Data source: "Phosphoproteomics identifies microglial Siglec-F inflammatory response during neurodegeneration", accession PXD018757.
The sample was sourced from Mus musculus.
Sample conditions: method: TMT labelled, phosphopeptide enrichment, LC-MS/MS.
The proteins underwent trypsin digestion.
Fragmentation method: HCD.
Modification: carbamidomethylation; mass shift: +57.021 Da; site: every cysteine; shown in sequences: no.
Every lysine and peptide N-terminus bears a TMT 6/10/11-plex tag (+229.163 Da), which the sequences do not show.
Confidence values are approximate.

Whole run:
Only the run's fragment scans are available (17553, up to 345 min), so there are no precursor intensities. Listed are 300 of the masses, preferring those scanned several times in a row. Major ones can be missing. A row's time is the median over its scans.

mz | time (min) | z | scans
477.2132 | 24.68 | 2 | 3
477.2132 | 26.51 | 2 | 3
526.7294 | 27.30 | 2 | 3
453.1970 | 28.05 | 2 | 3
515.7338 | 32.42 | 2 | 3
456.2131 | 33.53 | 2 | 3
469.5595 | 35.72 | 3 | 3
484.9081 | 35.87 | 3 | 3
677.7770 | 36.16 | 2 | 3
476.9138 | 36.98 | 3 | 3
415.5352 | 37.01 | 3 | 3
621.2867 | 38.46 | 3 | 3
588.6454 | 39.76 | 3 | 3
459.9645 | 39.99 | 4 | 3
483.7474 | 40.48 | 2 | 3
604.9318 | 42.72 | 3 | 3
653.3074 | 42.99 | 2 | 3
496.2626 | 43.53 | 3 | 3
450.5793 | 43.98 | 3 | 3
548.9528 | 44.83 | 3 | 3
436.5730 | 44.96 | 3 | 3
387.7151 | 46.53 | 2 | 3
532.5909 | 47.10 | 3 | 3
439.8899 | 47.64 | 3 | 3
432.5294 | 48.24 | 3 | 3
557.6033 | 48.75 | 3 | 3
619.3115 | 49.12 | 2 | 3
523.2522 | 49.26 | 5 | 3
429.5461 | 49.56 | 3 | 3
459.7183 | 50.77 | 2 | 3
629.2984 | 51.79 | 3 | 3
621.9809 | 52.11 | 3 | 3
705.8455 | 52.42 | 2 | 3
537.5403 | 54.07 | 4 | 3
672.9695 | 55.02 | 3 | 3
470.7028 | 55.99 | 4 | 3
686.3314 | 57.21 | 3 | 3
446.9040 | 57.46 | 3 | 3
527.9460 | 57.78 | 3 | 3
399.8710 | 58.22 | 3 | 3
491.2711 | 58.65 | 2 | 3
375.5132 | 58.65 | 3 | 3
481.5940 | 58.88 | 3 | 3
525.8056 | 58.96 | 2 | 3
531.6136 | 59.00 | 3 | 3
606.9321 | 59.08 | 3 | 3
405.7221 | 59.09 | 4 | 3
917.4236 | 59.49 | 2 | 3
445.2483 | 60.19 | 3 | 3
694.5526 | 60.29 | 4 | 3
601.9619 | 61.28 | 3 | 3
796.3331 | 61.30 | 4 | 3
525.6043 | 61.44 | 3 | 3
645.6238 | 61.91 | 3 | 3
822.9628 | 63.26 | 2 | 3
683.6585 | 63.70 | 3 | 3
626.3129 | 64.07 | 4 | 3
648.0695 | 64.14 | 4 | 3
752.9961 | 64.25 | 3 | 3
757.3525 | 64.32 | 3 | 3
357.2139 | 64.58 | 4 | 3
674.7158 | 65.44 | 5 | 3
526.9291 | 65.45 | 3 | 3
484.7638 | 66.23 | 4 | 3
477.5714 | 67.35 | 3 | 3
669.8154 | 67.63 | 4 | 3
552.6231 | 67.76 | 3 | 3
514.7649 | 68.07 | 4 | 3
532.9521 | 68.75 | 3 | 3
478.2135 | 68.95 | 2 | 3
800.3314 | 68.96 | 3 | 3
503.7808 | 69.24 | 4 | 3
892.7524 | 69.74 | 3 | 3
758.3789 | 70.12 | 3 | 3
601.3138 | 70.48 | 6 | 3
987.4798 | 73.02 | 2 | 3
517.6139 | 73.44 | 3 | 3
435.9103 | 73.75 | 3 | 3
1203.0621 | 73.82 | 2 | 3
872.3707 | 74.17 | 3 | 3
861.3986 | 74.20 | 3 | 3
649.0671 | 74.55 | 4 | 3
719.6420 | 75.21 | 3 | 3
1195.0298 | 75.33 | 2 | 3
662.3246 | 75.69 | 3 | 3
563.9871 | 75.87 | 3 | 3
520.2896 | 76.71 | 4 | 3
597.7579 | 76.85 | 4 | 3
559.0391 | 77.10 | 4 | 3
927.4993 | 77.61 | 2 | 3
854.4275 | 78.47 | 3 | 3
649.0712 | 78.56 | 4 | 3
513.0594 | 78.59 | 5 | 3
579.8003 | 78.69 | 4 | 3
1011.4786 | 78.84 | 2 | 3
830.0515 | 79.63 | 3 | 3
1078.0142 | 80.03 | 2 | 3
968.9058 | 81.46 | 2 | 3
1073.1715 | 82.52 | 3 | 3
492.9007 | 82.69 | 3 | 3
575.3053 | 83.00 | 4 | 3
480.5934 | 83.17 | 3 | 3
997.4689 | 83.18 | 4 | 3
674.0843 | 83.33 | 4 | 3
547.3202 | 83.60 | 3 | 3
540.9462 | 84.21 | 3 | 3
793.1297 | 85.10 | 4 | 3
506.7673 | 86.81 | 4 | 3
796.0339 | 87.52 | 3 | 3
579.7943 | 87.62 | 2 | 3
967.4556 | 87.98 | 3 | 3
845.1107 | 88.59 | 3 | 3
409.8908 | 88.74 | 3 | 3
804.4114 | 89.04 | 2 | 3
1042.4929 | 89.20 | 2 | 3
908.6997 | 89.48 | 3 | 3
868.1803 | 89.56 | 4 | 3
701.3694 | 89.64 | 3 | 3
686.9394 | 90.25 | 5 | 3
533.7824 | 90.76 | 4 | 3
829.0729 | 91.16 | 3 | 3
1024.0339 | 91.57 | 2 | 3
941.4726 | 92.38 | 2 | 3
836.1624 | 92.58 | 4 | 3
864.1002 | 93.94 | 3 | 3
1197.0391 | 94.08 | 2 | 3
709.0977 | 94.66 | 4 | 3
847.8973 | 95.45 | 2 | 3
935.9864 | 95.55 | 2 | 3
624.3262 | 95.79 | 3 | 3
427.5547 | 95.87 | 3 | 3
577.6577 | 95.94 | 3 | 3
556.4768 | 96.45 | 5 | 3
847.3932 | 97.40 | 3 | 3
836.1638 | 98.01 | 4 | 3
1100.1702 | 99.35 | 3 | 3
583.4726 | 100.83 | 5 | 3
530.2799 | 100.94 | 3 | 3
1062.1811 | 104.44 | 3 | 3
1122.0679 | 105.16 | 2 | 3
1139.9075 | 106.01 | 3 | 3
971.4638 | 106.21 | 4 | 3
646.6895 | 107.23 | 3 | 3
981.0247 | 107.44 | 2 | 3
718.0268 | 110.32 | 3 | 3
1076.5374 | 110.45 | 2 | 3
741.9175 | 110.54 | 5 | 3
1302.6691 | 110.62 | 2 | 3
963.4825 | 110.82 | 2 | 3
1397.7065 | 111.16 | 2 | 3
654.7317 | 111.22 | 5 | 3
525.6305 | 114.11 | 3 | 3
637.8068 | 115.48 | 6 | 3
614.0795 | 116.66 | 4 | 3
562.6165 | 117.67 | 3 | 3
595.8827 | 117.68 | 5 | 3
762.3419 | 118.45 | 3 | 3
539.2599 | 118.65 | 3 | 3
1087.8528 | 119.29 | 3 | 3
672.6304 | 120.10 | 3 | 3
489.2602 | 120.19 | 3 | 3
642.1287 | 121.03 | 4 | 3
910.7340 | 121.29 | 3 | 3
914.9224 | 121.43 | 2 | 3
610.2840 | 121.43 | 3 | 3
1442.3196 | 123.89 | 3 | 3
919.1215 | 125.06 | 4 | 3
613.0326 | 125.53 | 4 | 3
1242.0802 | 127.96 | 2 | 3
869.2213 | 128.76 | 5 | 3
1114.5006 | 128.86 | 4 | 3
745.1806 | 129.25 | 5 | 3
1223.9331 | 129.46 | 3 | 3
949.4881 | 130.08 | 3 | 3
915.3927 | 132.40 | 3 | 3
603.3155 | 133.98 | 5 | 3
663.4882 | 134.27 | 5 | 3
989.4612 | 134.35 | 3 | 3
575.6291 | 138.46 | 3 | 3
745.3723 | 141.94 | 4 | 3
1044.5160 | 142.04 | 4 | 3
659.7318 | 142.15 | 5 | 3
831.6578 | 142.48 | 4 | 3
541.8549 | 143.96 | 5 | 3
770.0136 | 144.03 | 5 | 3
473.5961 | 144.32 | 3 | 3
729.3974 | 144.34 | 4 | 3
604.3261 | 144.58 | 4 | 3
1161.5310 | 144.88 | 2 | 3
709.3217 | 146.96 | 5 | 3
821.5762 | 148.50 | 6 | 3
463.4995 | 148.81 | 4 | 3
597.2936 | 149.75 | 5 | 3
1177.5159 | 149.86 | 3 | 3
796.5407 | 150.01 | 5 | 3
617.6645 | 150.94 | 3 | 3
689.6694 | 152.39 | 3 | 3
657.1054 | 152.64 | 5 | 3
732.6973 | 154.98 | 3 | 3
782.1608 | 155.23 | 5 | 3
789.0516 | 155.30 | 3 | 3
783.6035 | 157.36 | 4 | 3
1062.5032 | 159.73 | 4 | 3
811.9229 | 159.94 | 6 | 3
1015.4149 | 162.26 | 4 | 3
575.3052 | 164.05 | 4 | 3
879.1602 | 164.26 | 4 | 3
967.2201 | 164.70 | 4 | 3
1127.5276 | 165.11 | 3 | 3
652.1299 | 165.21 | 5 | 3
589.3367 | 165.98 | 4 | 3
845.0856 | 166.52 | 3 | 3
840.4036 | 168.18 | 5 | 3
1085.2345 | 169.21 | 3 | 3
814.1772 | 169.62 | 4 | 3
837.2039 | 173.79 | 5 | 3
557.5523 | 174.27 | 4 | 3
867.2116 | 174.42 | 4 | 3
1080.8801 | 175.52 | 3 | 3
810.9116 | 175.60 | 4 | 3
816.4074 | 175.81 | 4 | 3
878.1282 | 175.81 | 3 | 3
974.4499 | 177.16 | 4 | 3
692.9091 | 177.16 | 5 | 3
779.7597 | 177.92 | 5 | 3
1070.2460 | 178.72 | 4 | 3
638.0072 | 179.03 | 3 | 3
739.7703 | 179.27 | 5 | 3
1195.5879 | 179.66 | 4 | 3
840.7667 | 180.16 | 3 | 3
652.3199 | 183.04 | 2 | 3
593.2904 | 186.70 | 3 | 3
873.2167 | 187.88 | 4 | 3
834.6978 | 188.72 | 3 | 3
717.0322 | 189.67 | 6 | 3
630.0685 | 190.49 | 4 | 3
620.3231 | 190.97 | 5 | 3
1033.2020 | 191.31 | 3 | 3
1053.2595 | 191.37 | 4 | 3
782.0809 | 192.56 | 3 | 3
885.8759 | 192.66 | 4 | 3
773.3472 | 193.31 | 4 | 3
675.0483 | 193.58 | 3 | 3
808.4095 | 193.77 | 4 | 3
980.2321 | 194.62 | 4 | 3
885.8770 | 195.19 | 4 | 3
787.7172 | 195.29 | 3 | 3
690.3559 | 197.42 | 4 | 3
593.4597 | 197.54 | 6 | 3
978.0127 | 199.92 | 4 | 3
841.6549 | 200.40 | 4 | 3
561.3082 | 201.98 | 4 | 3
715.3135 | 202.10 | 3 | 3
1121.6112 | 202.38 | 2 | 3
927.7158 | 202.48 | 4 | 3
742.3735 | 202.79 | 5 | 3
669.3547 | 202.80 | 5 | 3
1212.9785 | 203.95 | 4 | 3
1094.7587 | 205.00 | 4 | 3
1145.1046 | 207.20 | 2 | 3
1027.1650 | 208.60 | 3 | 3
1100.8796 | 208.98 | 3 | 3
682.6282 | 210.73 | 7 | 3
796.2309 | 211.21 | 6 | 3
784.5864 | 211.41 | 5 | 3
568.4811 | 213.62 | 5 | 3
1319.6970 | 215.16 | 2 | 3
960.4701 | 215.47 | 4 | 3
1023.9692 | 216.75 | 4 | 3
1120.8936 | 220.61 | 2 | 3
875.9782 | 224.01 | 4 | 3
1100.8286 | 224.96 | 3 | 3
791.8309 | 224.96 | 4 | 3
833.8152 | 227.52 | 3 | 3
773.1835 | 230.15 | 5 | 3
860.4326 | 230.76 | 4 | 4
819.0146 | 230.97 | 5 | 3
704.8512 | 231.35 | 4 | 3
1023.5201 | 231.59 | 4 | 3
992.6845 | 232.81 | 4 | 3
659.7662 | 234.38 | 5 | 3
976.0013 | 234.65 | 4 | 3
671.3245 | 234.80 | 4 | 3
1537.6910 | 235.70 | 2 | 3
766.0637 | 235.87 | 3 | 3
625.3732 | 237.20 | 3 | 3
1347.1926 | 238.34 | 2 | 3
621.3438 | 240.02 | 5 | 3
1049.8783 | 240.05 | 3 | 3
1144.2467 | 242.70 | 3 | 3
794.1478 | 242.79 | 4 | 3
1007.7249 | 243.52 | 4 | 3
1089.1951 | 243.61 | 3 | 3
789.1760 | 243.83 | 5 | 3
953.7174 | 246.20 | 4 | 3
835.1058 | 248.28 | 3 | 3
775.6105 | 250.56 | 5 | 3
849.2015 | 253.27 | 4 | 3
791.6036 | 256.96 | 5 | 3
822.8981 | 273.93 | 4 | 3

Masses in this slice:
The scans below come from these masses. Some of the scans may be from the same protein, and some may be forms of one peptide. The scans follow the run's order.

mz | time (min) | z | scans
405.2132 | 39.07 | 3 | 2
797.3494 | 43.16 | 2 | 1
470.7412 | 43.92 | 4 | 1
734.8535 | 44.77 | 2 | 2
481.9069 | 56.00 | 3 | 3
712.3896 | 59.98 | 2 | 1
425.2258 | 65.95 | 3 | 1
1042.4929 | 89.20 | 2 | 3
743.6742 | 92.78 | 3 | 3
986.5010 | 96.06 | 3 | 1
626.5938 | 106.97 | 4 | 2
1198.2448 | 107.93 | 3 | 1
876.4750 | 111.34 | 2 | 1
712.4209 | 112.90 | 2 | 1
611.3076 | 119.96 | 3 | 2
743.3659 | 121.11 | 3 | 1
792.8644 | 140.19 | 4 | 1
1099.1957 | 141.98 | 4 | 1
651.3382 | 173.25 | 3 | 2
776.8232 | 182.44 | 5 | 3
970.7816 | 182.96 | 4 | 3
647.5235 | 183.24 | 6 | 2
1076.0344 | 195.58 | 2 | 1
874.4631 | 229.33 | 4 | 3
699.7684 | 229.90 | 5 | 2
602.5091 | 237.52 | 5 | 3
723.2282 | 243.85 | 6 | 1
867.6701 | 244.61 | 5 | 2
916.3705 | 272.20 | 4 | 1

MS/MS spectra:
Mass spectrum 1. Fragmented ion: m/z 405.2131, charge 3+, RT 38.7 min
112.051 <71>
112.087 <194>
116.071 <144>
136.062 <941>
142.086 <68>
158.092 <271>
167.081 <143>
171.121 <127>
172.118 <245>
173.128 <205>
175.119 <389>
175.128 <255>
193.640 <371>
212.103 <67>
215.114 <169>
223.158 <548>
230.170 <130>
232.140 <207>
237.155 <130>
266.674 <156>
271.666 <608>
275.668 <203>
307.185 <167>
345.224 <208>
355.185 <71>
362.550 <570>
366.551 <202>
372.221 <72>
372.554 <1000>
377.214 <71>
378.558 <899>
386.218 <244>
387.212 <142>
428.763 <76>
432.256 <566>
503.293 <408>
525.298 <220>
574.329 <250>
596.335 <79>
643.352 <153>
Likeliest peptide: RSS[+79.9663]AASLGR (prob. 0.95) / RS[+79.9663]SAASLGR (prob. 0.05)
The site of the modification is ambiguous.
From: Arf-GAP with GTPase, ANK repeat and PH domain-containing protein 2 (Agap2, Q3UHD9)
Matched peaks (top candidate):
imm. R-NH3 112.087
y1-NH3 158.092
y1 175.119
b1++ 193.640
y2-NH3 215.114
cleaved tag 230.170
y2 232.140
b2++ 237.155
b3-H3PO4++ 271.666
b4-H3PO4++ 307.185
y3 345.224
p-H3PO4+++ 372.554
b6-H3PO4++ 386.218
y4 432.256
y5 503.293
y6 574.329
y7-H3PO4 643.352

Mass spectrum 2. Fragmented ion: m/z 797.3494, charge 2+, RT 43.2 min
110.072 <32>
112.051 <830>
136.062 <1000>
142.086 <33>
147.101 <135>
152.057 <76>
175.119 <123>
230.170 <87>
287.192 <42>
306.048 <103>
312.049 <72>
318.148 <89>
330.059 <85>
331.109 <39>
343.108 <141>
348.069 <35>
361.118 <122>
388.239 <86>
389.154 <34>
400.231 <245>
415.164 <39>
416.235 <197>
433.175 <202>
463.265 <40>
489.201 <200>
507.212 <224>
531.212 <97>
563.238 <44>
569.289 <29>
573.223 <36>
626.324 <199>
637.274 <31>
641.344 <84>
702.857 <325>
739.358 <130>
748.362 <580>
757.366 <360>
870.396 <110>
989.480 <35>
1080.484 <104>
Likeliest peptide: GEPQCS[+79.9663]PEGPAR (prob. 0.99)
From: Potassium/sodium hyperpolarization-activated cyclic nucleotide-gated channel 2 (Hcn2, O88703)
Matched peaks:
y1 175.119
cleaved tag 230.170
b1 287.192
a2 388.239
y4 400.231
b2 416.235
y6 626.324
b4 641.344
p-H3PO4++ 748.362
b6-H3PO4 870.396
y10-H3PO4 1080.484

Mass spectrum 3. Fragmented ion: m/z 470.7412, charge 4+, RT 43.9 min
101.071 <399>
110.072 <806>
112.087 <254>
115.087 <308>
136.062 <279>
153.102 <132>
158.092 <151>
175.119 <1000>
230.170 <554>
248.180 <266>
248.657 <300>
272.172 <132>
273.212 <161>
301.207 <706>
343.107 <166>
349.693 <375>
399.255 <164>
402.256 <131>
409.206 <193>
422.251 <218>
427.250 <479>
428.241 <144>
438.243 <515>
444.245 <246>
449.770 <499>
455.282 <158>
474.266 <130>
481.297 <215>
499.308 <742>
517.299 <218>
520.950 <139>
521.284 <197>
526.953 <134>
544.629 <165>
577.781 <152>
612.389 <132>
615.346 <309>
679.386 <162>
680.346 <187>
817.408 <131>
Likeliest peptide: APTIQPQHS[+79.9663]HEAVR (prob. 0.99)
From: Protein FAM131B (Fam131b, Q3TY60)
Matched peaks:
imm. Q 101.071
imm. H 110.072
imm. R-NH3 112.087
y1-NH3 158.092
y1 175.119
cleaved tag 230.170
a1 273.212
b1 301.207
y7-H3PO4++ 409.206
y4 474.266
b3-H2O 481.297
b3 499.308
b4 612.389
y6-H3PO4 680.346
y7-H3PO4 817.408

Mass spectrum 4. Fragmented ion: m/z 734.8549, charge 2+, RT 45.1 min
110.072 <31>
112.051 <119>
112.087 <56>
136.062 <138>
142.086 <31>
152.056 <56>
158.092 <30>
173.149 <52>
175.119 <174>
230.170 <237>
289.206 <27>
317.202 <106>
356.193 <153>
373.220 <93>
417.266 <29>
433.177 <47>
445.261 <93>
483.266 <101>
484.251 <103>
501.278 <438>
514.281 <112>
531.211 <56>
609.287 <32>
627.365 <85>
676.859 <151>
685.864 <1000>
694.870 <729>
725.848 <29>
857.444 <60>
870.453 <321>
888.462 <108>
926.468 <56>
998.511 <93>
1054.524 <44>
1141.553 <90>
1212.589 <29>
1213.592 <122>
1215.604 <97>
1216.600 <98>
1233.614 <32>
Likeliest peptide: SQS[+79.9663]LQDQPTR (prob. 0.99)
From: Misshapen-like kinase 1 (Mink1, Q9JM52)
Matched peaks:
imm. R-NH3 112.087
y1-NH3 158.092
y1 175.119
cleaved tag 230.170
a1 289.206
b1 317.202
y3-NH3 356.193
y3 373.220
a2 417.266
b2 445.261
y4-H2O 483.266
y4-NH3 484.251
y4 501.278
b3-H3PO4 514.281
b4-H3PO4 627.365
p-H3PO4++ 685.864
p-H2O++ 725.848
y7 857.444
b6-H3PO4 870.453
y8-H3PO4 926.468
b7-H3PO4 998.511
y9-H3PO4 1054.524

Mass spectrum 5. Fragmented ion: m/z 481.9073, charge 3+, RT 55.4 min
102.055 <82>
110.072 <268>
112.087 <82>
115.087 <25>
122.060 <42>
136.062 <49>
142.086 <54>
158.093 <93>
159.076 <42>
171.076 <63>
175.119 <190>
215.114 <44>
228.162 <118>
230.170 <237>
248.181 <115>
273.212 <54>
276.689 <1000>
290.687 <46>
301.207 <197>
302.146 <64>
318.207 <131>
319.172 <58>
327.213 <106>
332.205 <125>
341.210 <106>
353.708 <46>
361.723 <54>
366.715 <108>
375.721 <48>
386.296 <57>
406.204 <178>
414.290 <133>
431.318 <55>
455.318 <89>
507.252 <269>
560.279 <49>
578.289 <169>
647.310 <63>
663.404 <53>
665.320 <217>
Likeliest peptide: AIS[+79.9663]PTSATSSGR (prob. 0.90) / AISPT[+79.9663]SATSSGR (prob. 0.05)
The site of the modification is ambiguous.
From: Unconventional myosin-Va (Myo5a, Q99104)
Matched peaks (top candidate):
imm. R-NH3 112.087
y1-NH3 158.093
y1 175.119
y2-NH3 215.114
cleaved tag 230.170
a1 273.212
b1 301.207
y3-NH3 302.146
y3 319.172
a2 386.296
y4 406.204
b2 414.290
y5 507.252
y6-H2O 560.279
y6 578.289
y7-H2O 647.310
y7 665.320

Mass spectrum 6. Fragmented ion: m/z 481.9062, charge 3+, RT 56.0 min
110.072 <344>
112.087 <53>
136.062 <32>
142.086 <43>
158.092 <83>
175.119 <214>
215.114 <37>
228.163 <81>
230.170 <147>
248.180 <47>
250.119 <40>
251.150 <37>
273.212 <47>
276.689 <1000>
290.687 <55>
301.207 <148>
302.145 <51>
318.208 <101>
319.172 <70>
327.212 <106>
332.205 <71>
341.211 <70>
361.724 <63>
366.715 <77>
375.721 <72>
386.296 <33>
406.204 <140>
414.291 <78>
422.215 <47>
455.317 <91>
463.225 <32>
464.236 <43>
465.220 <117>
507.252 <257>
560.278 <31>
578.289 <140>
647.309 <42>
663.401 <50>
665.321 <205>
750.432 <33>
The same precursor as scan 5. The peaks in common include scan 5's b1, b2, y1, y3, y4, y5, y6 and y7.
Likeliest peptide: AIS[+79.9663]PTSATSSGR (prob. 0.95)
From: Unconventional myosin-Va (Myo5a, Q99104)
Matched peaks:
imm. R-NH3 112.087
y1-NH3 158.092
y1 175.119
y2-NH3 215.114
cleaved tag 230.170
a1 273.212
b1 301.207
y3-NH3 302.145
y3 319.172
a2 386.296
y4 406.204
b2 414.291
y5 507.252
y6-H2O 560.278
y6 578.289
y7-H2O 647.309
y7 665.321

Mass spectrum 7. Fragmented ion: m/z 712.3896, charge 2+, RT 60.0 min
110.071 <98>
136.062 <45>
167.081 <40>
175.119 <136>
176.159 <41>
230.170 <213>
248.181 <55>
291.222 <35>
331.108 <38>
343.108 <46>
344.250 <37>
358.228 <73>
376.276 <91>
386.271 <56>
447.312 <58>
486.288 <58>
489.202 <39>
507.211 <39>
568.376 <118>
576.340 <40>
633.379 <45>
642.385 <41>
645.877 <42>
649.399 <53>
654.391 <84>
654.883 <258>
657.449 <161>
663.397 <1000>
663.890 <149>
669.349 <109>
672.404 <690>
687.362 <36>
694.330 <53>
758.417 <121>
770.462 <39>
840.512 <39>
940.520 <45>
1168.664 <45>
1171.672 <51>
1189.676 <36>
Likeliest peptide: QQNS[+79.9663]PLAK (prob. 0.99)
From: Misshapen-like kinase 1 (Mink1, Q9JM52)
Matched peaks:
cleaved tag 230.170
b1 358.228
y1 376.276
y2 447.312
b2 486.288
y4 657.449
p-H3PO4++ 663.397
b4-H3PO4 669.349
y6-H3PO4 840.512

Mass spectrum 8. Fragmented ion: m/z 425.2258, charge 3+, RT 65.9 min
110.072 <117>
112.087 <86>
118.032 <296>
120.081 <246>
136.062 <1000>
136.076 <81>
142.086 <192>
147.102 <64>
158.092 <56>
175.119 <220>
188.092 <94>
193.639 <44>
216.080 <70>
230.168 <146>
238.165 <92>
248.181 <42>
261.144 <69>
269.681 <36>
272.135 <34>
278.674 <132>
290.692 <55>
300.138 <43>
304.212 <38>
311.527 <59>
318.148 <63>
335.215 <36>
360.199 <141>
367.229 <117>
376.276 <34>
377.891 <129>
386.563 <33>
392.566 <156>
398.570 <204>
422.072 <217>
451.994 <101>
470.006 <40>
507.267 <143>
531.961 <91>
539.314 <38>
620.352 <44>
Likeliest peptide: RTS[+79.9663]LFANR (prob. 0.75) / RT[+79.9663]SLFANR (prob. 0.20)
The site of the modification is ambiguous.
From: Arf-GAP with GTPase, ANK repeat and PH domain-containing protein 2 (Agap2, Q3UHD9)
Matched peaks (top candidate):
imm. R-NH3 112.087
imm. F 120.081
y1-NH3 158.092
y1 175.119
b1++ 193.639
cleaved tag 230.168
y2-NH3 272.135
b3-H3PO4++ 278.674
b4-H3PO4++ 335.215
y3 360.199
p-H3PO4+++ 392.566
y4 507.267
y5 620.352

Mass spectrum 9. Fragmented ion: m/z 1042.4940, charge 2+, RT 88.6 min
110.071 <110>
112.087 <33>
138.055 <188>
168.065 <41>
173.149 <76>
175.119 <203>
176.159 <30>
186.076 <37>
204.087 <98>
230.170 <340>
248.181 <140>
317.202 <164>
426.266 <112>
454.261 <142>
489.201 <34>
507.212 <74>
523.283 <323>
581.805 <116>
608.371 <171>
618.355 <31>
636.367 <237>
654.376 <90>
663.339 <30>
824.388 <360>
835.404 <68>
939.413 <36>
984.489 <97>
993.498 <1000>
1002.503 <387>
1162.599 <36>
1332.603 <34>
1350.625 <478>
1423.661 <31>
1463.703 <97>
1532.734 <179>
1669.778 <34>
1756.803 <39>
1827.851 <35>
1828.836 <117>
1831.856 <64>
Likeliest peptide: SHS[+79.9663]LPNSLDYAQASER (prob. 0.98)
From: Regulator of microtubule dynamics protein 3 (Rmdn3, Q3UJU9)
Matched peaks:
imm. H 110.071
imm. R-NH3 112.087
y1 175.119
cleaved tag 230.170
b1 317.202
a2 426.266
b2 454.261
b3-H3PO4 523.283
b9-H3PO4++ 581.805
b4-H3PO4 636.367
b10-H3PO4++ 663.339
y7 824.388
y15-H3PO4++ 835.404
y8 939.413
p-H3PO4++ 993.498
b9-H3PO4 1162.599
y12-H2O 1332.603
y12 1350.625
y13 1463.703
y14-H3PO4 1532.734
y15-H3PO4 1669.778

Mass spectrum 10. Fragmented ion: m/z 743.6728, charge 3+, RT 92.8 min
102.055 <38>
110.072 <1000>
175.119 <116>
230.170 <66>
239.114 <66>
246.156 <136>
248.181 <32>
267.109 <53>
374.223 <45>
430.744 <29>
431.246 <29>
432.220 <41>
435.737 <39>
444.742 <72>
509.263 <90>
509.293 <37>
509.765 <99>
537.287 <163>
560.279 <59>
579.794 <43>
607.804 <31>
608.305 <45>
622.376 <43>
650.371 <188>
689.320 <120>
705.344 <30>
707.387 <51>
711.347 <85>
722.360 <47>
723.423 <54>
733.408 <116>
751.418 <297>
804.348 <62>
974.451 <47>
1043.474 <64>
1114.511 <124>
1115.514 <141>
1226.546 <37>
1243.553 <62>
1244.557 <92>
Likeliest peptide: GSYLTHEAS[+79.9663]GLDEQGEAR (prob. 0.99)
From: Cell adhesion molecule 4 (Cadm4, Q8R464)
Matched peaks:
imm. E 102.055
imm. H 110.072
y1 175.119
cleaved tag 230.170
internal-TH 239.114
y2 246.156
internal-HE 267.109
b2 374.223
y4 432.220
b6-H2O++ 435.737
b6++ 444.742
b7++ 509.263
a3 509.293
b7++ M+1 509.765
b3 537.287
y5 560.279
b10-H3PO4++ 607.804
b10-H3PO4++ M+1 608.305
a4 622.376
b4 650.371
y6 689.320
a5 723.423
b5-H2O 733.408
b5 751.418
y7 804.348
y9 974.451
y10-H3PO4 1043.474
y11-H3PO4 1114.511
y11-H3PO4 M+1 1115.514
y12-H3PO4 1243.553
y12-H3PO4 M+1 1244.557

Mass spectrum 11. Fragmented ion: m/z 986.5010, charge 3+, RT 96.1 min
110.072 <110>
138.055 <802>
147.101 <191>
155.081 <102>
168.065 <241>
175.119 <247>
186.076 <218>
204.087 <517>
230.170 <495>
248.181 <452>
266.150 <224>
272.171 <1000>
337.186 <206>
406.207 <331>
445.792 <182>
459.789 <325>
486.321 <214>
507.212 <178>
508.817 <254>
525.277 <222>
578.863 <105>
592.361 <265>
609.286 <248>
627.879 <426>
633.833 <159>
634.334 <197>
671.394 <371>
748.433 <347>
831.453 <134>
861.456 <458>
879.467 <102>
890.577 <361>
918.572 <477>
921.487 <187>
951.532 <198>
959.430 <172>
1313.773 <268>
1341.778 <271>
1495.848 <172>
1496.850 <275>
Likeliest peptide: RAPPGPLPPAASPGPPAAS[+79.9663]PPAAPSS[+79.9663]PR (prob. 0.80) / RAPPGPLPPAASPGPPAAS[+79.9663]PPAAPS[+79.9663]SPR (prob. 0.10)
The site of the modification is ambiguous.
From: Potassium/sodium hyperpolarization-activated cyclic nucleotide-gated channel 2 (Hcn2, O88703)
Matched peaks (top candidate):
internal-PG 155.081
y1 175.119
cleaved tag 230.170
internal-APP 266.150
y2 272.171
internal-PPAA 337.186
b7++ 459.789
y5-H3PO4 525.277
b10++ 592.361
b11++ 627.879
b12++ 671.394
b14++ 748.433
y9-H3PO4 861.456
a7 890.577
b7 918.572
y9 959.430
b12 1341.778
b14 1495.848
b14 M+1 1496.850

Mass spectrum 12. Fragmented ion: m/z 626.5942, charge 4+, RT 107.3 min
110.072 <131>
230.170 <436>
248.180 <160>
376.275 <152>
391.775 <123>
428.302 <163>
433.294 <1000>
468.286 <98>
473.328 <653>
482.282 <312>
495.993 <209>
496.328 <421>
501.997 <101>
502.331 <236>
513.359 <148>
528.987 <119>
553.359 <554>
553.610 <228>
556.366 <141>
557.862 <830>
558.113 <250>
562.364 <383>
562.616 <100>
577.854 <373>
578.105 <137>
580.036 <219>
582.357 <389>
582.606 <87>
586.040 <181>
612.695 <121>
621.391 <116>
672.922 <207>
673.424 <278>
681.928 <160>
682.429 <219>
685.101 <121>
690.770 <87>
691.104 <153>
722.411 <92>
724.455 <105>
Likeliest peptide: unassigned

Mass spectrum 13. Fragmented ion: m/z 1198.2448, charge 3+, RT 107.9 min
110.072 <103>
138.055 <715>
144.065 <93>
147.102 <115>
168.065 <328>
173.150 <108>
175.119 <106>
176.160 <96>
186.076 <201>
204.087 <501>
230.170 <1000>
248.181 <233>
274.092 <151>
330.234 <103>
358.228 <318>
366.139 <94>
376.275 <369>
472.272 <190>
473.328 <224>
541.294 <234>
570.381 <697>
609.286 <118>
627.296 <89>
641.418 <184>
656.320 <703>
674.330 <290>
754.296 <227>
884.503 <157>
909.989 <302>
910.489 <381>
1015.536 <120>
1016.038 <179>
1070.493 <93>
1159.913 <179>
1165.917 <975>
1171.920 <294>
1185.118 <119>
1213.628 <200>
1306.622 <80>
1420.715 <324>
Likeliest peptide: QNS[+79.9663]DPTSEGPGPSPNPPSWVRPDNEAPPK (prob. 0.75) / QNSDPTSEGPGPS[+79.9663]PNPPSWVRPDNEAPPK (prob. 0.05) / QNSDPTS[+79.9663]EGPGPSPNPPSWVRPDNEAPPK (prob. 0.05) / other (prob. 0.15)
The site of the modification is ambiguous.
From: Misshapen-like kinase 1 (Mink1, Q9JM52)
Matched peaks (top candidate):
cleaved tag 230.170
a1 330.234
b1 358.228
y1 376.275
b2 472.272
y2 473.328
b3-H3PO4 541.294
y3 570.381
y4 641.418
b4-H3PO4 656.320
b4 754.296
y6 884.503
y14++ 909.989
y14++ M+1 910.489
y16++ 1015.536
y16++ M+1 1016.038
b8-H3PO4 1070.493

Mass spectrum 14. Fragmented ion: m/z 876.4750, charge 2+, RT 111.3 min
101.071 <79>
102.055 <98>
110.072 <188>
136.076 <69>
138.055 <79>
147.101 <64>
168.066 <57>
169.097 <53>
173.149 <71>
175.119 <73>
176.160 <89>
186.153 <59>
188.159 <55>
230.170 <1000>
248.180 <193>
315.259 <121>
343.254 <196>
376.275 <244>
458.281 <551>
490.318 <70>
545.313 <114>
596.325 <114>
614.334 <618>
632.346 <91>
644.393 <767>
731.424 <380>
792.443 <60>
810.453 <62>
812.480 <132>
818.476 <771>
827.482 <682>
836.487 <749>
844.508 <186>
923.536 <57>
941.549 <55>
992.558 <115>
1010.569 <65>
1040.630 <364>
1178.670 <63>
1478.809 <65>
Likeliest peptide: LDSS[+79.9663]PVLSPGNK (prob. 0.99)
From: Misshapen-like kinase 1 (Mink1, Q9JM52)
Matched peaks:
cleaved tag 230.170
a1 315.259
b1 343.254
y1 376.275
b2 458.281
y2 490.318
b3 545.313
b4-H3PO4 614.334
y4 644.393
y5 731.424
b6-H3PO4 810.453
p-H3PO4++ 827.482
y6 844.508
b7-H3PO4 923.536
b8-H3PO4 1010.569
y8 1040.630

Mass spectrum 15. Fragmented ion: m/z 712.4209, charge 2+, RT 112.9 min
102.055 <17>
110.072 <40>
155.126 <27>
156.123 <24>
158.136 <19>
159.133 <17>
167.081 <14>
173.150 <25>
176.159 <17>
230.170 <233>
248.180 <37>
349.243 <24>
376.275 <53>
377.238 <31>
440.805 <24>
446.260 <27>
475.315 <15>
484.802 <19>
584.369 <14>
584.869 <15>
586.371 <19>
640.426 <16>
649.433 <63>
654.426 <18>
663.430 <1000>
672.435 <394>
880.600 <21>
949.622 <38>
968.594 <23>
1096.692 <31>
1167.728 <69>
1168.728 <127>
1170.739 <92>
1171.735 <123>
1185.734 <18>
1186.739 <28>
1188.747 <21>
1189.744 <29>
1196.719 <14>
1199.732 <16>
Likeliest peptide: none found

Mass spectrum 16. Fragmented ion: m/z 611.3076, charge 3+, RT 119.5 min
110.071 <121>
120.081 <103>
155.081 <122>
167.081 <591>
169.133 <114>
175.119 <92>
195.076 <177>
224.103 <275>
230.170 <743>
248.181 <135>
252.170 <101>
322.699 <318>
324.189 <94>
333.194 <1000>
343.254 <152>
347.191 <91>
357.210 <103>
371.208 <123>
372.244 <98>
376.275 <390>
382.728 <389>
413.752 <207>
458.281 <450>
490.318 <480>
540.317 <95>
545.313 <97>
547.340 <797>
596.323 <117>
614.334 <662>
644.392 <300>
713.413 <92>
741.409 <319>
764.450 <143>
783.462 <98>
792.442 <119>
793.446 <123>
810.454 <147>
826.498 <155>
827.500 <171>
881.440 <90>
Relative to scan 14, this peptide measures about 79.97 Da heavier. The peaks in common include that scan's b1, b2, b3, y1, y2 and y4.
Likeliest peptide: LDSS[+79.9663]PVLS[+79.9663]PGNK (prob. 0.99)
From: Misshapen-like kinase 1 (Mink1, Q9JM52)
Matched peaks:
internal-PG 155.081
cleaved tag 230.170
y4++ 322.699
b1 343.254
y5-H3PO4++ 357.210
y1 376.275
y6-H3PO4++ 413.752
b2 458.281
y2 490.318
b3 545.313
y3 547.340
b4-H3PO4 614.334
y4 644.392
y5-H3PO4 713.413
b6-H3PO4 810.454
y6-H3PO4 826.498

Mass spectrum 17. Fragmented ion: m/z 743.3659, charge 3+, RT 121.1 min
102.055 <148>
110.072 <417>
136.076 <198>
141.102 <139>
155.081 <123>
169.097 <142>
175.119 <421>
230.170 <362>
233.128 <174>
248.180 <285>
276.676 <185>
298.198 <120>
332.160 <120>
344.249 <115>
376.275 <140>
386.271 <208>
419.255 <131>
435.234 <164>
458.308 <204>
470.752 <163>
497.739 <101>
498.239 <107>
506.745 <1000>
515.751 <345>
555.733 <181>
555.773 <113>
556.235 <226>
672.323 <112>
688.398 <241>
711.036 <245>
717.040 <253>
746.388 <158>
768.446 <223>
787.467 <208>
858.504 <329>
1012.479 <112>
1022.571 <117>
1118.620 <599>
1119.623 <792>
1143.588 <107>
Likeliest peptide: RPS[+79.9663]ANCDPYAVTEAIVR (prob. 0.99)
From: Glutamine synthetase (Glul, P15105)
Matched peaks:
imm. E 102.055
imm. Y 136.076
y1 175.119
cleaved tag 230.170
b3-H3PO4++ 276.676
internal-PYA 332.160
b1 386.271
y4 458.308
b7-H3PO4++ 506.745
b7++ 555.733
b7++ M+1 556.235
b10-H3PO4++ 672.323
y6 688.398
y7 787.467
y8 858.504
b7-H3PO4 1012.479
y10 1118.620
y10 M+1 1119.623

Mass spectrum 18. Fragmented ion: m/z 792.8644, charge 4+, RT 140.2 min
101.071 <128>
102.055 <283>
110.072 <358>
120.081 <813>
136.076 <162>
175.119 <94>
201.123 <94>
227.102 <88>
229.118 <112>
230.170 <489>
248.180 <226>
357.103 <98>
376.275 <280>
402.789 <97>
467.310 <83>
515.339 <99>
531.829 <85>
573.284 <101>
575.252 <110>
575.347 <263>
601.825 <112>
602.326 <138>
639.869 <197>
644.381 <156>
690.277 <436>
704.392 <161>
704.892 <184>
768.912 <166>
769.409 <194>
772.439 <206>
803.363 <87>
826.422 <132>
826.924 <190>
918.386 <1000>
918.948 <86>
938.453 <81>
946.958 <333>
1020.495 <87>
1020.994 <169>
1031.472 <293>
Likeliest peptide: DDDDIDLFGS[+79.9663]DDEEESEEAKK (prob. 0.99)
From: Elongation factor 1-beta (Eef1b, O70251)
Matched peaks:
imm. E 102.055
imm. F 120.081
internal-DI-CO 201.123
internal-DI 229.118
cleaved tag 230.170
y1 376.275
y3++ 402.789
y4++ 467.310
y5++ 531.829
b3 575.252
y6++ 575.347
y7++ 639.869
b4 690.277
y8++ 704.392
y8++ M+1 704.892
y9++ 768.912
y9++ M+1 769.409
b5 803.363
y10++ 826.422
y10++ M+1 826.924
b6 918.386
y13-H3PO4++ 946.958
y14-H3PO4++ 1020.495
y14-H3PO4++ M+1 1020.994
b7 1031.472

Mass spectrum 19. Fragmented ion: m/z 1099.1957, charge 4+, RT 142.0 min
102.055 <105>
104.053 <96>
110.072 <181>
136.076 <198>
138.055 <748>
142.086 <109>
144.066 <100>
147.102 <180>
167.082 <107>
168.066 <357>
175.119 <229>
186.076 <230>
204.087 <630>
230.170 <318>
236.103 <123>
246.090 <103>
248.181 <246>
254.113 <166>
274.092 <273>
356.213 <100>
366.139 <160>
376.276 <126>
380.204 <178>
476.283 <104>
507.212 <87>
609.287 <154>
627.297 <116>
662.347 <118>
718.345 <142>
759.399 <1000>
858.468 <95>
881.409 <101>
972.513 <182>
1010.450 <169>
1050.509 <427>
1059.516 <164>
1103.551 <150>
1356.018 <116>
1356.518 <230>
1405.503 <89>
Likeliest peptide: EETEYEYS[+79.9663]GSEEEDDSHGEEGEPSS[+79.9663]IMNVPGESTLR (prob. 0.10) / EETEYEYSGS[+79.9663]EEEDDSHGEEGEPSS[+79.9663]IMNVPGESTLR (prob. 0.10) / EETEYEYS[+79.9663]GSEEEDDSHGEEGEPS[+79.9663]SIMNVPGESTLR (prob. 0.10) / EETEYEYSGSEEEDDS[+79.9663]HGEEGEPSS[+79.9663]IMNVPGESTLR (prob. 0.10) / other (prob. 0.60)
The site of the modification is ambiguous.
From: Misshapen-like kinase 1 (Mink1, Q9JM52), if the peptide is right
Matched peaks (top candidate):
imm. E 102.055
imm. M 104.053
imm. H 110.072
imm. Y 136.076
y1 175.119
cleaved tag 230.170
y7++ 380.204
y4 476.283
y6 662.347
b4 718.345
y7 759.399
y8 858.468
b5 881.409
y9 972.513
b6 1010.450
y10 1103.551

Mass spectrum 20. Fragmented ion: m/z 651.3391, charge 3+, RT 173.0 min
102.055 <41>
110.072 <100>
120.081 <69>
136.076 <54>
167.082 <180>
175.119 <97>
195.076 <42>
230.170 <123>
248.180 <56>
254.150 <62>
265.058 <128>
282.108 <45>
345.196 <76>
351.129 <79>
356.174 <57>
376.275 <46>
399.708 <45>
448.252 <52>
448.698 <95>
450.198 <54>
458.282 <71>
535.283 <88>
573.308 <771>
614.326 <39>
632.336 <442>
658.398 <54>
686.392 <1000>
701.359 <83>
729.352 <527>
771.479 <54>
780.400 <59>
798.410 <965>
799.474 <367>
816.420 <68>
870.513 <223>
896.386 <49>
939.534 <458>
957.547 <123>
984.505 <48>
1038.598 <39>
Likeliest peptide: DLDLLASVPS[+79.9663]PSSVSR (prob. 0.99)
From: Stromal membrane-associated protein 2 (Smap2, Q7TN29)
Matched peaks:
y1 175.119
cleaved tag 230.170
internal-PS[+79.9663] 265.058
b1 345.196
y8-H3PO4++ 399.708
y4 448.252
y8++ 448.698
b2 458.282
y5 535.283
b3 573.308
y6-H2O 614.326
y6 632.336
a4 658.398
b4 686.392
y7-H3PO4 701.359
a5 771.479
y8-H3PO4 798.410
b5 799.474
b6 870.513
y8 896.386
b7-H2O 939.534
b7 957.547
y10-H3PO4 984.505
b8-H2O 1038.598

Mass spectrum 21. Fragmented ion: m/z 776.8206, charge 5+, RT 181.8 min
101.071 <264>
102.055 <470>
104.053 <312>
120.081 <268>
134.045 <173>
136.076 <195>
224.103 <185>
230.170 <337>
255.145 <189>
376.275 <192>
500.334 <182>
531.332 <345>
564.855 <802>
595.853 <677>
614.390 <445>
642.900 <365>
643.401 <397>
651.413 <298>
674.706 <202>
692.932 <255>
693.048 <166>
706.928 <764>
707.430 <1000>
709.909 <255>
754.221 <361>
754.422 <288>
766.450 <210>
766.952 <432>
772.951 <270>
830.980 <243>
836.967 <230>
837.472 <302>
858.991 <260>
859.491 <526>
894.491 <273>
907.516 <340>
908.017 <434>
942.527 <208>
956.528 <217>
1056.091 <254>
Likeliest peptide: KIGELEVGQMENIS[+79.9663]PGQIIDEPIRPVNIPR (prob. 0.90)
From: Unconventional myosin-Va (Myo5a, Q99104)
Matched peaks:
imm. Q 101.071
imm. E 102.055
imm. M 104.053
cleaved tag 230.170
y2-NH3 255.145
b5++ 500.334
y9++ 531.332
b6++ 564.855
y10++ 595.853
b7++ 614.390
b8++ 642.900
b8++ M+1 643.401
b9++ 706.928
b9++ M+1 707.430
y12++ 709.909
y13++ 766.450
b11++ 836.967
b11++ M+1 837.472
y15++ 858.991
y15++ M+1 859.491
y16++ 907.516
y16++ M+1 908.017

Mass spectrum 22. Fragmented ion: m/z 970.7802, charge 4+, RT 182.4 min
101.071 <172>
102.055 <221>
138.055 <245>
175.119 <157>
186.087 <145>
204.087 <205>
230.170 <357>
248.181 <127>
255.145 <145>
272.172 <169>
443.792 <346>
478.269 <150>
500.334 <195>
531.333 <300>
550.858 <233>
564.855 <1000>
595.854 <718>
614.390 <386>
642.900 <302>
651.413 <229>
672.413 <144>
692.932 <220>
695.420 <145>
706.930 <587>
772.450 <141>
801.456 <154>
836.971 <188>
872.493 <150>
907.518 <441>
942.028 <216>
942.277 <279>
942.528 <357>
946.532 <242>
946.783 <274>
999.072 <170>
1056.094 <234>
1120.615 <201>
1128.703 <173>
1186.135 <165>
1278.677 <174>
Same neutral mass as scan 21, at another charge. Recurring here: scan 21's b6++, b7++, b8++, b9++, b11++, y9++, y10++ and y16++.
Likeliest peptide: KIGELEVGQMENIS[+79.9663]PGQIIDEPIRPVNIPR (prob. 0.90)
From: Unconventional myosin-Va (Myo5a, Q99104)
Matched peaks:
imm. Q 101.071
imm. E 102.055
y1 175.119
internal-GQ 186.087
cleaved tag 230.170
y2-NH3 255.145
y2 272.172
b4++ 443.792
b5++ 500.334
y9++ 531.333
b6++ 564.855
y10++ 595.854
b7++ 614.390
b8++ 642.900
y6 695.420
b9++ 706.930
b10++ 772.450
b11++ 836.971
y16++ 907.518
b13-NH3++ 942.028
b13-NH3++ M+1 942.528
b6 1128.703

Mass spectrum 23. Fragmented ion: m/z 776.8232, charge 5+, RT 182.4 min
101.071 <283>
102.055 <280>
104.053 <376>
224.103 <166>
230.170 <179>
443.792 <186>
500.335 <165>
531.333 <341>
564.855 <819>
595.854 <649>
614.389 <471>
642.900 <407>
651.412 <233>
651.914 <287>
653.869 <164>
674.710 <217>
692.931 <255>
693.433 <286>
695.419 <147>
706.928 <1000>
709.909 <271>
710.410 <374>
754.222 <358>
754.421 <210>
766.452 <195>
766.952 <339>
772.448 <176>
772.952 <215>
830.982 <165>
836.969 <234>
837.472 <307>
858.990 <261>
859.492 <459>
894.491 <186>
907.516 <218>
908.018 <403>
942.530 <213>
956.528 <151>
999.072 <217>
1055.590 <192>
The same neutral mass as scan 22, at another charge and at about the same time. The peaks in common include scan 22's b8++, b9++, b10++, b11++, y6, y9++, y10++ and y16++.
Likeliest peptide: KIGELEVGQMENIS[+79.9663]PGQIIDEPIRPVNIPR (prob. 0.99)
From: Unconventional myosin-Va (Myo5a, Q99104)
Matched peaks:
imm. Q 101.071
imm. E 102.055
imm. M 104.053
cleaved tag 230.170
b4++ 443.792
b5++ 500.335
y9++ 531.333
b6++ 564.855
y10++ 595.854
b7++ 614.389
b8++ 642.900
y6 695.419
b9++ 706.928
y12++ 709.909
y12++ M+1 710.410
y13++ 766.452
y13++ M+1 766.952
b10++ 772.448
b10++ M+1 772.952
b11++ 836.969
b11++ M+1 837.472
y15++ 858.990
y15++ M+1 859.492
y16++ 907.516
y16++ M+1 908.018
y19-H3PO4++ 1055.590

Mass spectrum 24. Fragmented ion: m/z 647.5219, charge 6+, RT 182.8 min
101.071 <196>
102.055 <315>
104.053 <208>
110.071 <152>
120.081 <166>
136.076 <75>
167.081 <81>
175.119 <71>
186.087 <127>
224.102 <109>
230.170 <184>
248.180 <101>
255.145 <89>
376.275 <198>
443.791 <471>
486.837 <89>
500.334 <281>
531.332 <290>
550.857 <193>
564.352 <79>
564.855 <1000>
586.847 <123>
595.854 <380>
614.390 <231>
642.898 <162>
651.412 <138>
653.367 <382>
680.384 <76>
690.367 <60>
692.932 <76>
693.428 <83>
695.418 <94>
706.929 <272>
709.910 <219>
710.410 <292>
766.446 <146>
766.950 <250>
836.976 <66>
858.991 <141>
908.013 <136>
The same neutral mass as scan 22, at another charge and at about the same time. Shared peaks include scan 22's b7++, b8++, b9++, b11++, y1, y6, y9++ and y10++.
Likeliest peptide: KIGELEVGQMENIS[+79.9663]PGQIIDEPIRPVNIPR (prob. 0.99)
From: Unconventional myosin-Va (Myo5a, Q99104)
Matched peaks:
imm. Q 101.071
imm. E 102.055
imm. M 104.053
y1 175.119
internal-GQ 186.087
cleaved tag 230.170
y2-NH3 255.145
b4++ 443.791
b5++ 500.334
y9++ 531.332
b6++ 564.855
y10-H2O++ 586.847
y10++ 595.854
b7++ 614.390
b8++ 642.898
y11++ 653.367
y6 695.418
b9++ 706.929
y12++ 709.910
y12++ M+1 710.410
y13++ 766.446
y13++ M+1 766.950
b11++ 836.976
y15++ 858.991

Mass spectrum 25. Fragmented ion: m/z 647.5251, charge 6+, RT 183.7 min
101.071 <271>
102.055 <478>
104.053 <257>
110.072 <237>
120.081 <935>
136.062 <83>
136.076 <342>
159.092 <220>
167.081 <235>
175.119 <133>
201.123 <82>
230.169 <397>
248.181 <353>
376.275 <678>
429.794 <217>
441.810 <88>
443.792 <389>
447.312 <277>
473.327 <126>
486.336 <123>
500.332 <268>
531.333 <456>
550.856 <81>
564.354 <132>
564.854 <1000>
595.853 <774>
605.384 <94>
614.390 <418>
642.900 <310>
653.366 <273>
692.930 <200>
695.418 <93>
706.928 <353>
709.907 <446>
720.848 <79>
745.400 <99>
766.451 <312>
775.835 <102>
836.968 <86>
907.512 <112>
The same neutral mass as scan 22, at another charge. Shared peaks include scan 22's b8++, b9++, b11++, y1, y6, y9++, y10++ and y16++.
Likeliest peptide: KIGELEVGQMENIS[+79.9663]PGQIIDEPIRPVNIPR (prob. 0.99)
From: Unconventional myosin-Va (Myo5a, Q99104)
Matched peaks:
imm. Q 101.071
imm. E 102.055
imm. M 104.053
y1 175.119
cleaved tag 230.169
b4++ 443.792
b5++ 500.332
y9++ 531.333
b6++ 564.854
y10++ 595.853
b7-H2O++ 605.384
b7++ 614.390
b8++ 642.900
y11++ 653.366
y6 695.418
b9++ 706.928
y12++ 709.907
y13++ 766.451
b11++ 836.968
y16++ 907.512

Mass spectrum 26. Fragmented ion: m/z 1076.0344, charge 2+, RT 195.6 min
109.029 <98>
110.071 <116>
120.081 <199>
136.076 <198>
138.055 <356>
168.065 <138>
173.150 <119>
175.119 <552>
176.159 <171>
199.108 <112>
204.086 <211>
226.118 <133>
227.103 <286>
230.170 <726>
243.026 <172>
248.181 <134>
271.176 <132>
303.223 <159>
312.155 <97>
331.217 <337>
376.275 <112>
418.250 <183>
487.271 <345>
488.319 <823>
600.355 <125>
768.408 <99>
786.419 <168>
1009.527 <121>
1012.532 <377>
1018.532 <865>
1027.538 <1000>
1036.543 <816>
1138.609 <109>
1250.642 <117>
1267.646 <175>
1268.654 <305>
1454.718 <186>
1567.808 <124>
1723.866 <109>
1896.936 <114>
Likeliest peptide: TSS[+79.9663]IADEGTYTLDSILR (prob. 0.95)
From: Unconventional myosin-Va (Myo5a, Q99104)
Matched peaks:
imm. Y 136.076
y1 175.119
cleaved tag 230.170
y2-NH3 271.176
a1 303.223
b1 331.217
b2 418.250
b3-H3PO4 487.271
y4 488.319
b4-H3PO4 600.355
b6-H3PO4 786.419
y10 1138.609
y11 1267.646

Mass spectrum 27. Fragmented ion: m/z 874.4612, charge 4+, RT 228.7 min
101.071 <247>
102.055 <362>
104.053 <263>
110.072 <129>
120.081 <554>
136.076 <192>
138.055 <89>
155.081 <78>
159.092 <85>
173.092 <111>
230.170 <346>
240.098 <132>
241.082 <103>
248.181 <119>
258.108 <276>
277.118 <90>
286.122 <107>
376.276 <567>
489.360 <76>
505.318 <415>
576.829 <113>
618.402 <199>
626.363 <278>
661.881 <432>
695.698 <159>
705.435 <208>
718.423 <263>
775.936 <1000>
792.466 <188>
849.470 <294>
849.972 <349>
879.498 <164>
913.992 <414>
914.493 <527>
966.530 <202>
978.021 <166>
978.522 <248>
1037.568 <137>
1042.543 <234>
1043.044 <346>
Likeliest peptide: EKLCYVALDFEQEMATAASSSSLEK (prob. 0.99)
From: Actin, cytoplasmic 2 (Actg1, P63260) (or a close relative)
Matched peaks:
imm. Q 101.071
imm. E 102.055
imm. M 104.053
imm. F 120.081
imm. Y 136.076
internal-AT-H2O 155.081
internal-AT 173.092
cleaved tag 230.170
internal-EQ-H2O 240.098
internal-EQ 258.108
internal-FE 277.118
y1 376.276
y2 505.318
b5++ 576.829
y3 618.402
b6++ 626.363
b7++ 661.881
y4 705.435
b8++ 718.423
b9++ 775.936
y5 792.466
b10++ 849.470
b10++ M+1 849.972
y6 879.498
b11++ 913.992
b11++ M+1 914.493
y7 966.530
b12++ 978.021
b12++ M+1 978.522
y8 1037.568
b13++ 1042.543
b13++ M+1 1043.044

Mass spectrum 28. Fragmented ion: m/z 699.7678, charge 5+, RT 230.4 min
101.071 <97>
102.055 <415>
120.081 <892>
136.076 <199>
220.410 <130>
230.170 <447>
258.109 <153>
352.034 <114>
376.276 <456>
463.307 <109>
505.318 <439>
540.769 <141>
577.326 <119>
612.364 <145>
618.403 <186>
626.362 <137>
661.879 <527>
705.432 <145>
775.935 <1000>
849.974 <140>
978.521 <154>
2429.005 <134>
The same neutral mass as scan 27, in a different charge state, but 2 min later. The peaks in common include that scan's b6++, b7++, b9++, y1, y2, y3 and y4.
Likeliest peptide: EKLCYVALDFEQEMATAASSSSLEK (prob. 0.90)
From: Actin, cytoplasmic 2 (Actg1, P63260) (or a close relative)
Matched peaks:
imm. Q 101.071
imm. E 102.055
imm. F 120.081
imm. Y 136.076
cleaved tag 230.170
internal-EQ 258.109
y1 376.276
y2 505.318
y3 618.403
b6++ 626.362
b7++ 661.879
y4 705.432
b9++ 775.935

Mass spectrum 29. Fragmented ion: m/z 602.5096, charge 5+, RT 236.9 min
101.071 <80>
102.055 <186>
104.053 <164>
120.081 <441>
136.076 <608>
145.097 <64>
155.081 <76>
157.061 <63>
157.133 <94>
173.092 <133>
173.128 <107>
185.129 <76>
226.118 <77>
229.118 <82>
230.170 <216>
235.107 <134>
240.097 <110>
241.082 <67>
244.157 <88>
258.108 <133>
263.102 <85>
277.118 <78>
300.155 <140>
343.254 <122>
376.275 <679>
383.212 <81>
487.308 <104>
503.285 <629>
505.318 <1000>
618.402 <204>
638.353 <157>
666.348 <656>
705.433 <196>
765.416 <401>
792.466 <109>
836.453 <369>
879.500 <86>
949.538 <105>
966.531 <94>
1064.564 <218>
Relative to scan 28, the neutral mass is about 486.29 Da lighter. The peaks in common include scan 28's y1, y2, y3 and y4.
Likeliest peptide: LCYVALDFEQEMATAASSSSLEK (prob. 0.99)
From: Actin, cytoplasmic 2 (Actg1, P63260) (or a close relative)
Matched peaks:
imm. Q 101.071
imm. E 102.055
imm. M 104.053
imm. F 120.081
imm. Y 136.076
internal-AT-CO 145.097
internal-AT-H2O 155.081
internal-AL-CO 157.133
internal-AT 173.092
internal-AL 185.129
internal-LD 229.118
cleaved tag 230.170
internal-DF-CO 235.107
internal-EQ-H2O 240.097
y2-H2O++ 244.157
internal-EQ 258.108
internal-DF 263.102
internal-FE 277.118
internal-ALD 300.155
b1 343.254
y1 376.275
y2-H2O 487.308
b2 503.285
y2 505.318
y3 618.402
a3 638.353
b3 666.348
y4 705.433
b4 765.416
y5 792.466
b5 836.453
y6 879.500
b6 949.538
y7 966.531
b7 1064.564

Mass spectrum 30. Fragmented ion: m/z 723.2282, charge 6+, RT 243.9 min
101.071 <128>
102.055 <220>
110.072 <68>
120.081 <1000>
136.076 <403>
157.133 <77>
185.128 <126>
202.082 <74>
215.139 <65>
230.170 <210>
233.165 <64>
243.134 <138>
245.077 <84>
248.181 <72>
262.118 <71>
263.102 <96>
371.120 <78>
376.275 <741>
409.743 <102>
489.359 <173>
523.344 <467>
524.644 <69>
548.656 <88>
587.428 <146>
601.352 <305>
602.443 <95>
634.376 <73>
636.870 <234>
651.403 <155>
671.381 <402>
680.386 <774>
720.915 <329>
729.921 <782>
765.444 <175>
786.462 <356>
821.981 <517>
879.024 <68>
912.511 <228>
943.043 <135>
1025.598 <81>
Likeliest peptide: KPPTFGDASVIALELLNSGYEFDEGSIIFNQFK (prob. 0.90)
From: ATP synthase F(1) complex subunit gamma, mitochondrial (Atp5f1c, Q91VR2)
Matched peaks:
imm. Q 101.071
imm. E 102.055
imm. F 120.081
imm. Y 136.076
internal-IA-CO 157.133
internal-IA 185.128
internal-NS 202.082
internal-LE-CO 215.139
cleaved tag 230.170
internal-LE 243.134
internal-DE 245.077
internal-FN 262.118
internal-FD 263.102
y1 376.275
y2 523.344
b1 587.428
b7++ 601.352
y3-NH3 634.376
b8++ 636.870
y3 651.403
b9-H2O++ 671.381
b9++ 680.386
b10-H2O++ 720.915
b10++ 729.921
y4 765.444
b11++ 786.462
b12++ 821.981
y5 912.511
b14++ 943.043
y6 1025.598

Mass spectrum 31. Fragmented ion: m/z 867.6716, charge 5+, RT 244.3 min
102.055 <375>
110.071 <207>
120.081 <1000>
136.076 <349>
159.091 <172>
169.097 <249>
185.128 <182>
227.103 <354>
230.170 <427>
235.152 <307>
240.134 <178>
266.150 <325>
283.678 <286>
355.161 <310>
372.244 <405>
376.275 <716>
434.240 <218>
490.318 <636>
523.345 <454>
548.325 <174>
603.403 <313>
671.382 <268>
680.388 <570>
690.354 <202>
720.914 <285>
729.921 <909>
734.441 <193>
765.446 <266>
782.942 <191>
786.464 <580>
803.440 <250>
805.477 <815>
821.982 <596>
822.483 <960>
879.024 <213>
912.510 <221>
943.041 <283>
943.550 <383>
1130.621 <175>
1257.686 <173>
The same neutral mass as scan 30, in a different charge state and at about the same time. Shared peaks include scan 30's b10++, b11++, b12++, b14++, y1, y2, y4 and y5.
Likeliest peptide: KPPTFGDASVIALELLNSGYEFDEGSIIFNQFK (prob. 0.90)
From: ATP synthase F(1) complex subunit gamma, mitochondrial (Atp5f1c, Q91VR2)
Matched peaks:
imm. E 102.055
imm. F 120.081
imm. Y 136.076
internal-IA 185.128
cleaved tag 230.170
y1 376.275
y2 523.345
b9-H2O++ 671.382
b9++ 680.388
b10-H2O++ 720.914
b10++ 729.921
y4 765.446
b11++ 786.464
b12++ 821.982
b12++ M+1 822.483
y5 912.510
b14++ 943.041
b14++ M+1 943.550

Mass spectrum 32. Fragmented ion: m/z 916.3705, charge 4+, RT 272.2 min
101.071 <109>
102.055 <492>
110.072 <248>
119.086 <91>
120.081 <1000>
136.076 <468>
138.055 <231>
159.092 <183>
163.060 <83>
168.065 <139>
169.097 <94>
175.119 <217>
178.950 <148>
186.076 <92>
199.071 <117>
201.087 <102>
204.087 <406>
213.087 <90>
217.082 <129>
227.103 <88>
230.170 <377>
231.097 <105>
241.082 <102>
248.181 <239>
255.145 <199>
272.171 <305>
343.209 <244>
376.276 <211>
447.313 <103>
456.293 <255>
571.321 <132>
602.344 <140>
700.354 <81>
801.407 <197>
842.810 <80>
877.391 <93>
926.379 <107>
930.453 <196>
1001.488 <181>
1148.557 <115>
Likeliest peptide: RTDS[+79.9663]THS[+79.9663]SNES[+79.9663]EYTFSSEFAETEDIAPR (prob. 0.05) / RTDS[+79.9663]THS[+79.9663]SNESEYTFS[+79.9663]SEFAETEDIAPR (prob. 0.05) / RTDS[+79.9663]THS[+79.9663]SNESEYTFSS[+79.9663]EFAETEDIAPR (prob. 0.05) / RTDS[+79.9663]THS[+79.9663]S[+79.9663]NESEYTFSSEFAETEDIAPR (prob. 0.05) / other (prob. 0.80)
The site of the modification is ambiguous.
From: Unconventional myosin-Va (Myo5a, Q99104), if the peptide is right
Matched peaks (top candidate):
imm. E 102.055
imm. H 110.072
imm. F 120.081
imm. Y 136.076
internal-AP 169.097
y1 175.119
internal-TD-H2O 199.071
internal-AE 201.087
internal-ET-H2O 213.087
internal-TD 217.082
cleaved tag 230.170
internal-ET 231.097
y2-NH3 255.145
y2 272.171
y3 343.209
y4 456.293
y5 571.321
b3 602.344
y7 801.407
y8 930.453
y9 1001.488
y10 1148.557

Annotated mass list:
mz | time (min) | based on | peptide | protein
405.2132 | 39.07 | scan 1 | RSS[+79.9663]AASLGR (site uncertain) | Agap2
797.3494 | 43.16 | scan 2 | GEPQCS[+79.9663]PEGPAR | Hcn2
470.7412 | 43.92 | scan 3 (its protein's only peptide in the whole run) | APTIQPQHS[+79.9663]HEAVR | Fam131b (rests on one peptide)
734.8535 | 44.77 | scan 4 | SQS[+79.9663]LQDQPTR | Mink1
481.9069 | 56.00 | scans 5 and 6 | AIS[+79.9663]PTSATSSGR | Myo5a
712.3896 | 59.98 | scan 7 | QQNS[+79.9663]PLAK | Mink1
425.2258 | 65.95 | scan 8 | RTS[+79.9663]LFANR (site uncertain) | Agap2
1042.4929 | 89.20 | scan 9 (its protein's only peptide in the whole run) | SHS[+79.9663]LPNSLDYAQASER | Rmdn3 (rests on one peptide)
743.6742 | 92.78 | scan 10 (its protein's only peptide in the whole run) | GSYLTHEAS[+79.9663]GLDEQGEAR | Cadm4 (rests on one peptide)
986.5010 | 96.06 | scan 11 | RAPPGPLPPAASPGPPAAS[+79.9663]PPAAPSS[+79.9663]PR (site uncertain) | Hcn2
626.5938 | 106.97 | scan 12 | not assigned | -
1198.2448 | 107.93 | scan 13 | QNS[+79.9663]DPTSEGPGPSPNPPSWVRPDNEAPPK (site uncertain) | Mink1
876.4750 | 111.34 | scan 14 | LDSS[+79.9663]PVLSPGNK | Mink1
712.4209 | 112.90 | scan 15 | not assigned | -
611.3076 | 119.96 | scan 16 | LDSS[+79.9663]PVLS[+79.9663]PGNK | Mink1
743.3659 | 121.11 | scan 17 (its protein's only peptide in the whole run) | RPS[+79.9663]ANCDPYAVTEAIVR | Glul (rests on one peptide)
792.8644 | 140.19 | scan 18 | DDDDIDLFGS[+79.9663]DDEEESEEAKK | Eef1b
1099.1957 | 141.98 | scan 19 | EETEYEYS[+79.9663]GSEEEDDSHGEEGEPSS[+79.9663]IMNVPGESTLR (only a guess) | Mink1, if the peptide is right
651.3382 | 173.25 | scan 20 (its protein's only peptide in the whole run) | DLDLLASVPS[+79.9663]PSSVSR | Smap2 (rests on one peptide)
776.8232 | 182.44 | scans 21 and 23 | KIGELEVGQMENIS[+79.9663]PGQIIDEPIRPVNIPR | Myo5a
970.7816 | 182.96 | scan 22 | KIGELEVGQMENIS[+79.9663]PGQIIDEPIRPVNIPR | Myo5a
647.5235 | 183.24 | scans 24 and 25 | KIGELEVGQMENIS[+79.9663]PGQIIDEPIRPVNIPR | Myo5a
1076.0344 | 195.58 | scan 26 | TSS[+79.9663]IADEGTYTLDSILR | Myo5a
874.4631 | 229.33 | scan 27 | EKLCYVALDFEQEMATAASSSSLEK | Actg1 (or a close relative)
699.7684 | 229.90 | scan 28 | EKLCYVALDFEQEMATAASSSSLEK | Actg1 (or a close relative)
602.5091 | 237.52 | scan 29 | LCYVALDFEQEMATAASSSSLEK | Actg1 (or a close relative)
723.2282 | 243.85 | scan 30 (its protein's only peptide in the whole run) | KPPTFGDASVIALELLNSGYEFDEGSIIFNQFK | Atp5f1c (rests on one peptide)
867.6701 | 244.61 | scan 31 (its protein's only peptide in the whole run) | KPPTFGDASVIALELLNSGYEFDEGSIIFNQFK | Atp5f1c (rests on one peptide)
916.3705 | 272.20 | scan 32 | RTDS[+79.9663]THS[+79.9663]SNES[+79.9663]EYTFSSEFAETEDIAPR (only a guess) | Myo5a, if the peptide is right

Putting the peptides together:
- Scans 1 and 8: 2 peptides of Arf-GAP with GTPase, ANK repeat and PH domain-containing protein 2 (Agap2, Q3UHD9). These scans cover residues 640-647 and 1170-1178 of its 1186 residues.
- Scans 2 and 11: 2 peptides of Potassium/sodium hyperpolarization-activated cyclic nucleotide-gated channel 2 (Hcn2, O88703). These scans cover residues 85-96 and 732-759 of its 863 residues.
- Scans 4, 7, 13, 14 and 16: 4 peptides of Misshapen-like kinase 1 (Mink1, Q9JM52). These scans cover residues 534-541, 601-610, 642-670 and 743-754 of its 1308 residues. Scan 19 may belong here too.
- Scans 5, 6, 21, 22, 23, 24, 25 and 26: 3 peptides of Unconventional myosin-Va (Myo5a, Q99104). These scans cover residues 598-609, 1437-1466 and 1648-1664 of its 1853 residues. Scan 32 may belong here too.
- Scans 27, 28 and 29: 2 peptides of Actin, cytoplasmic 2 (Actg1, P63260). These scans cover residues 214-238 of its 375 residues. Each could also come from a close relative.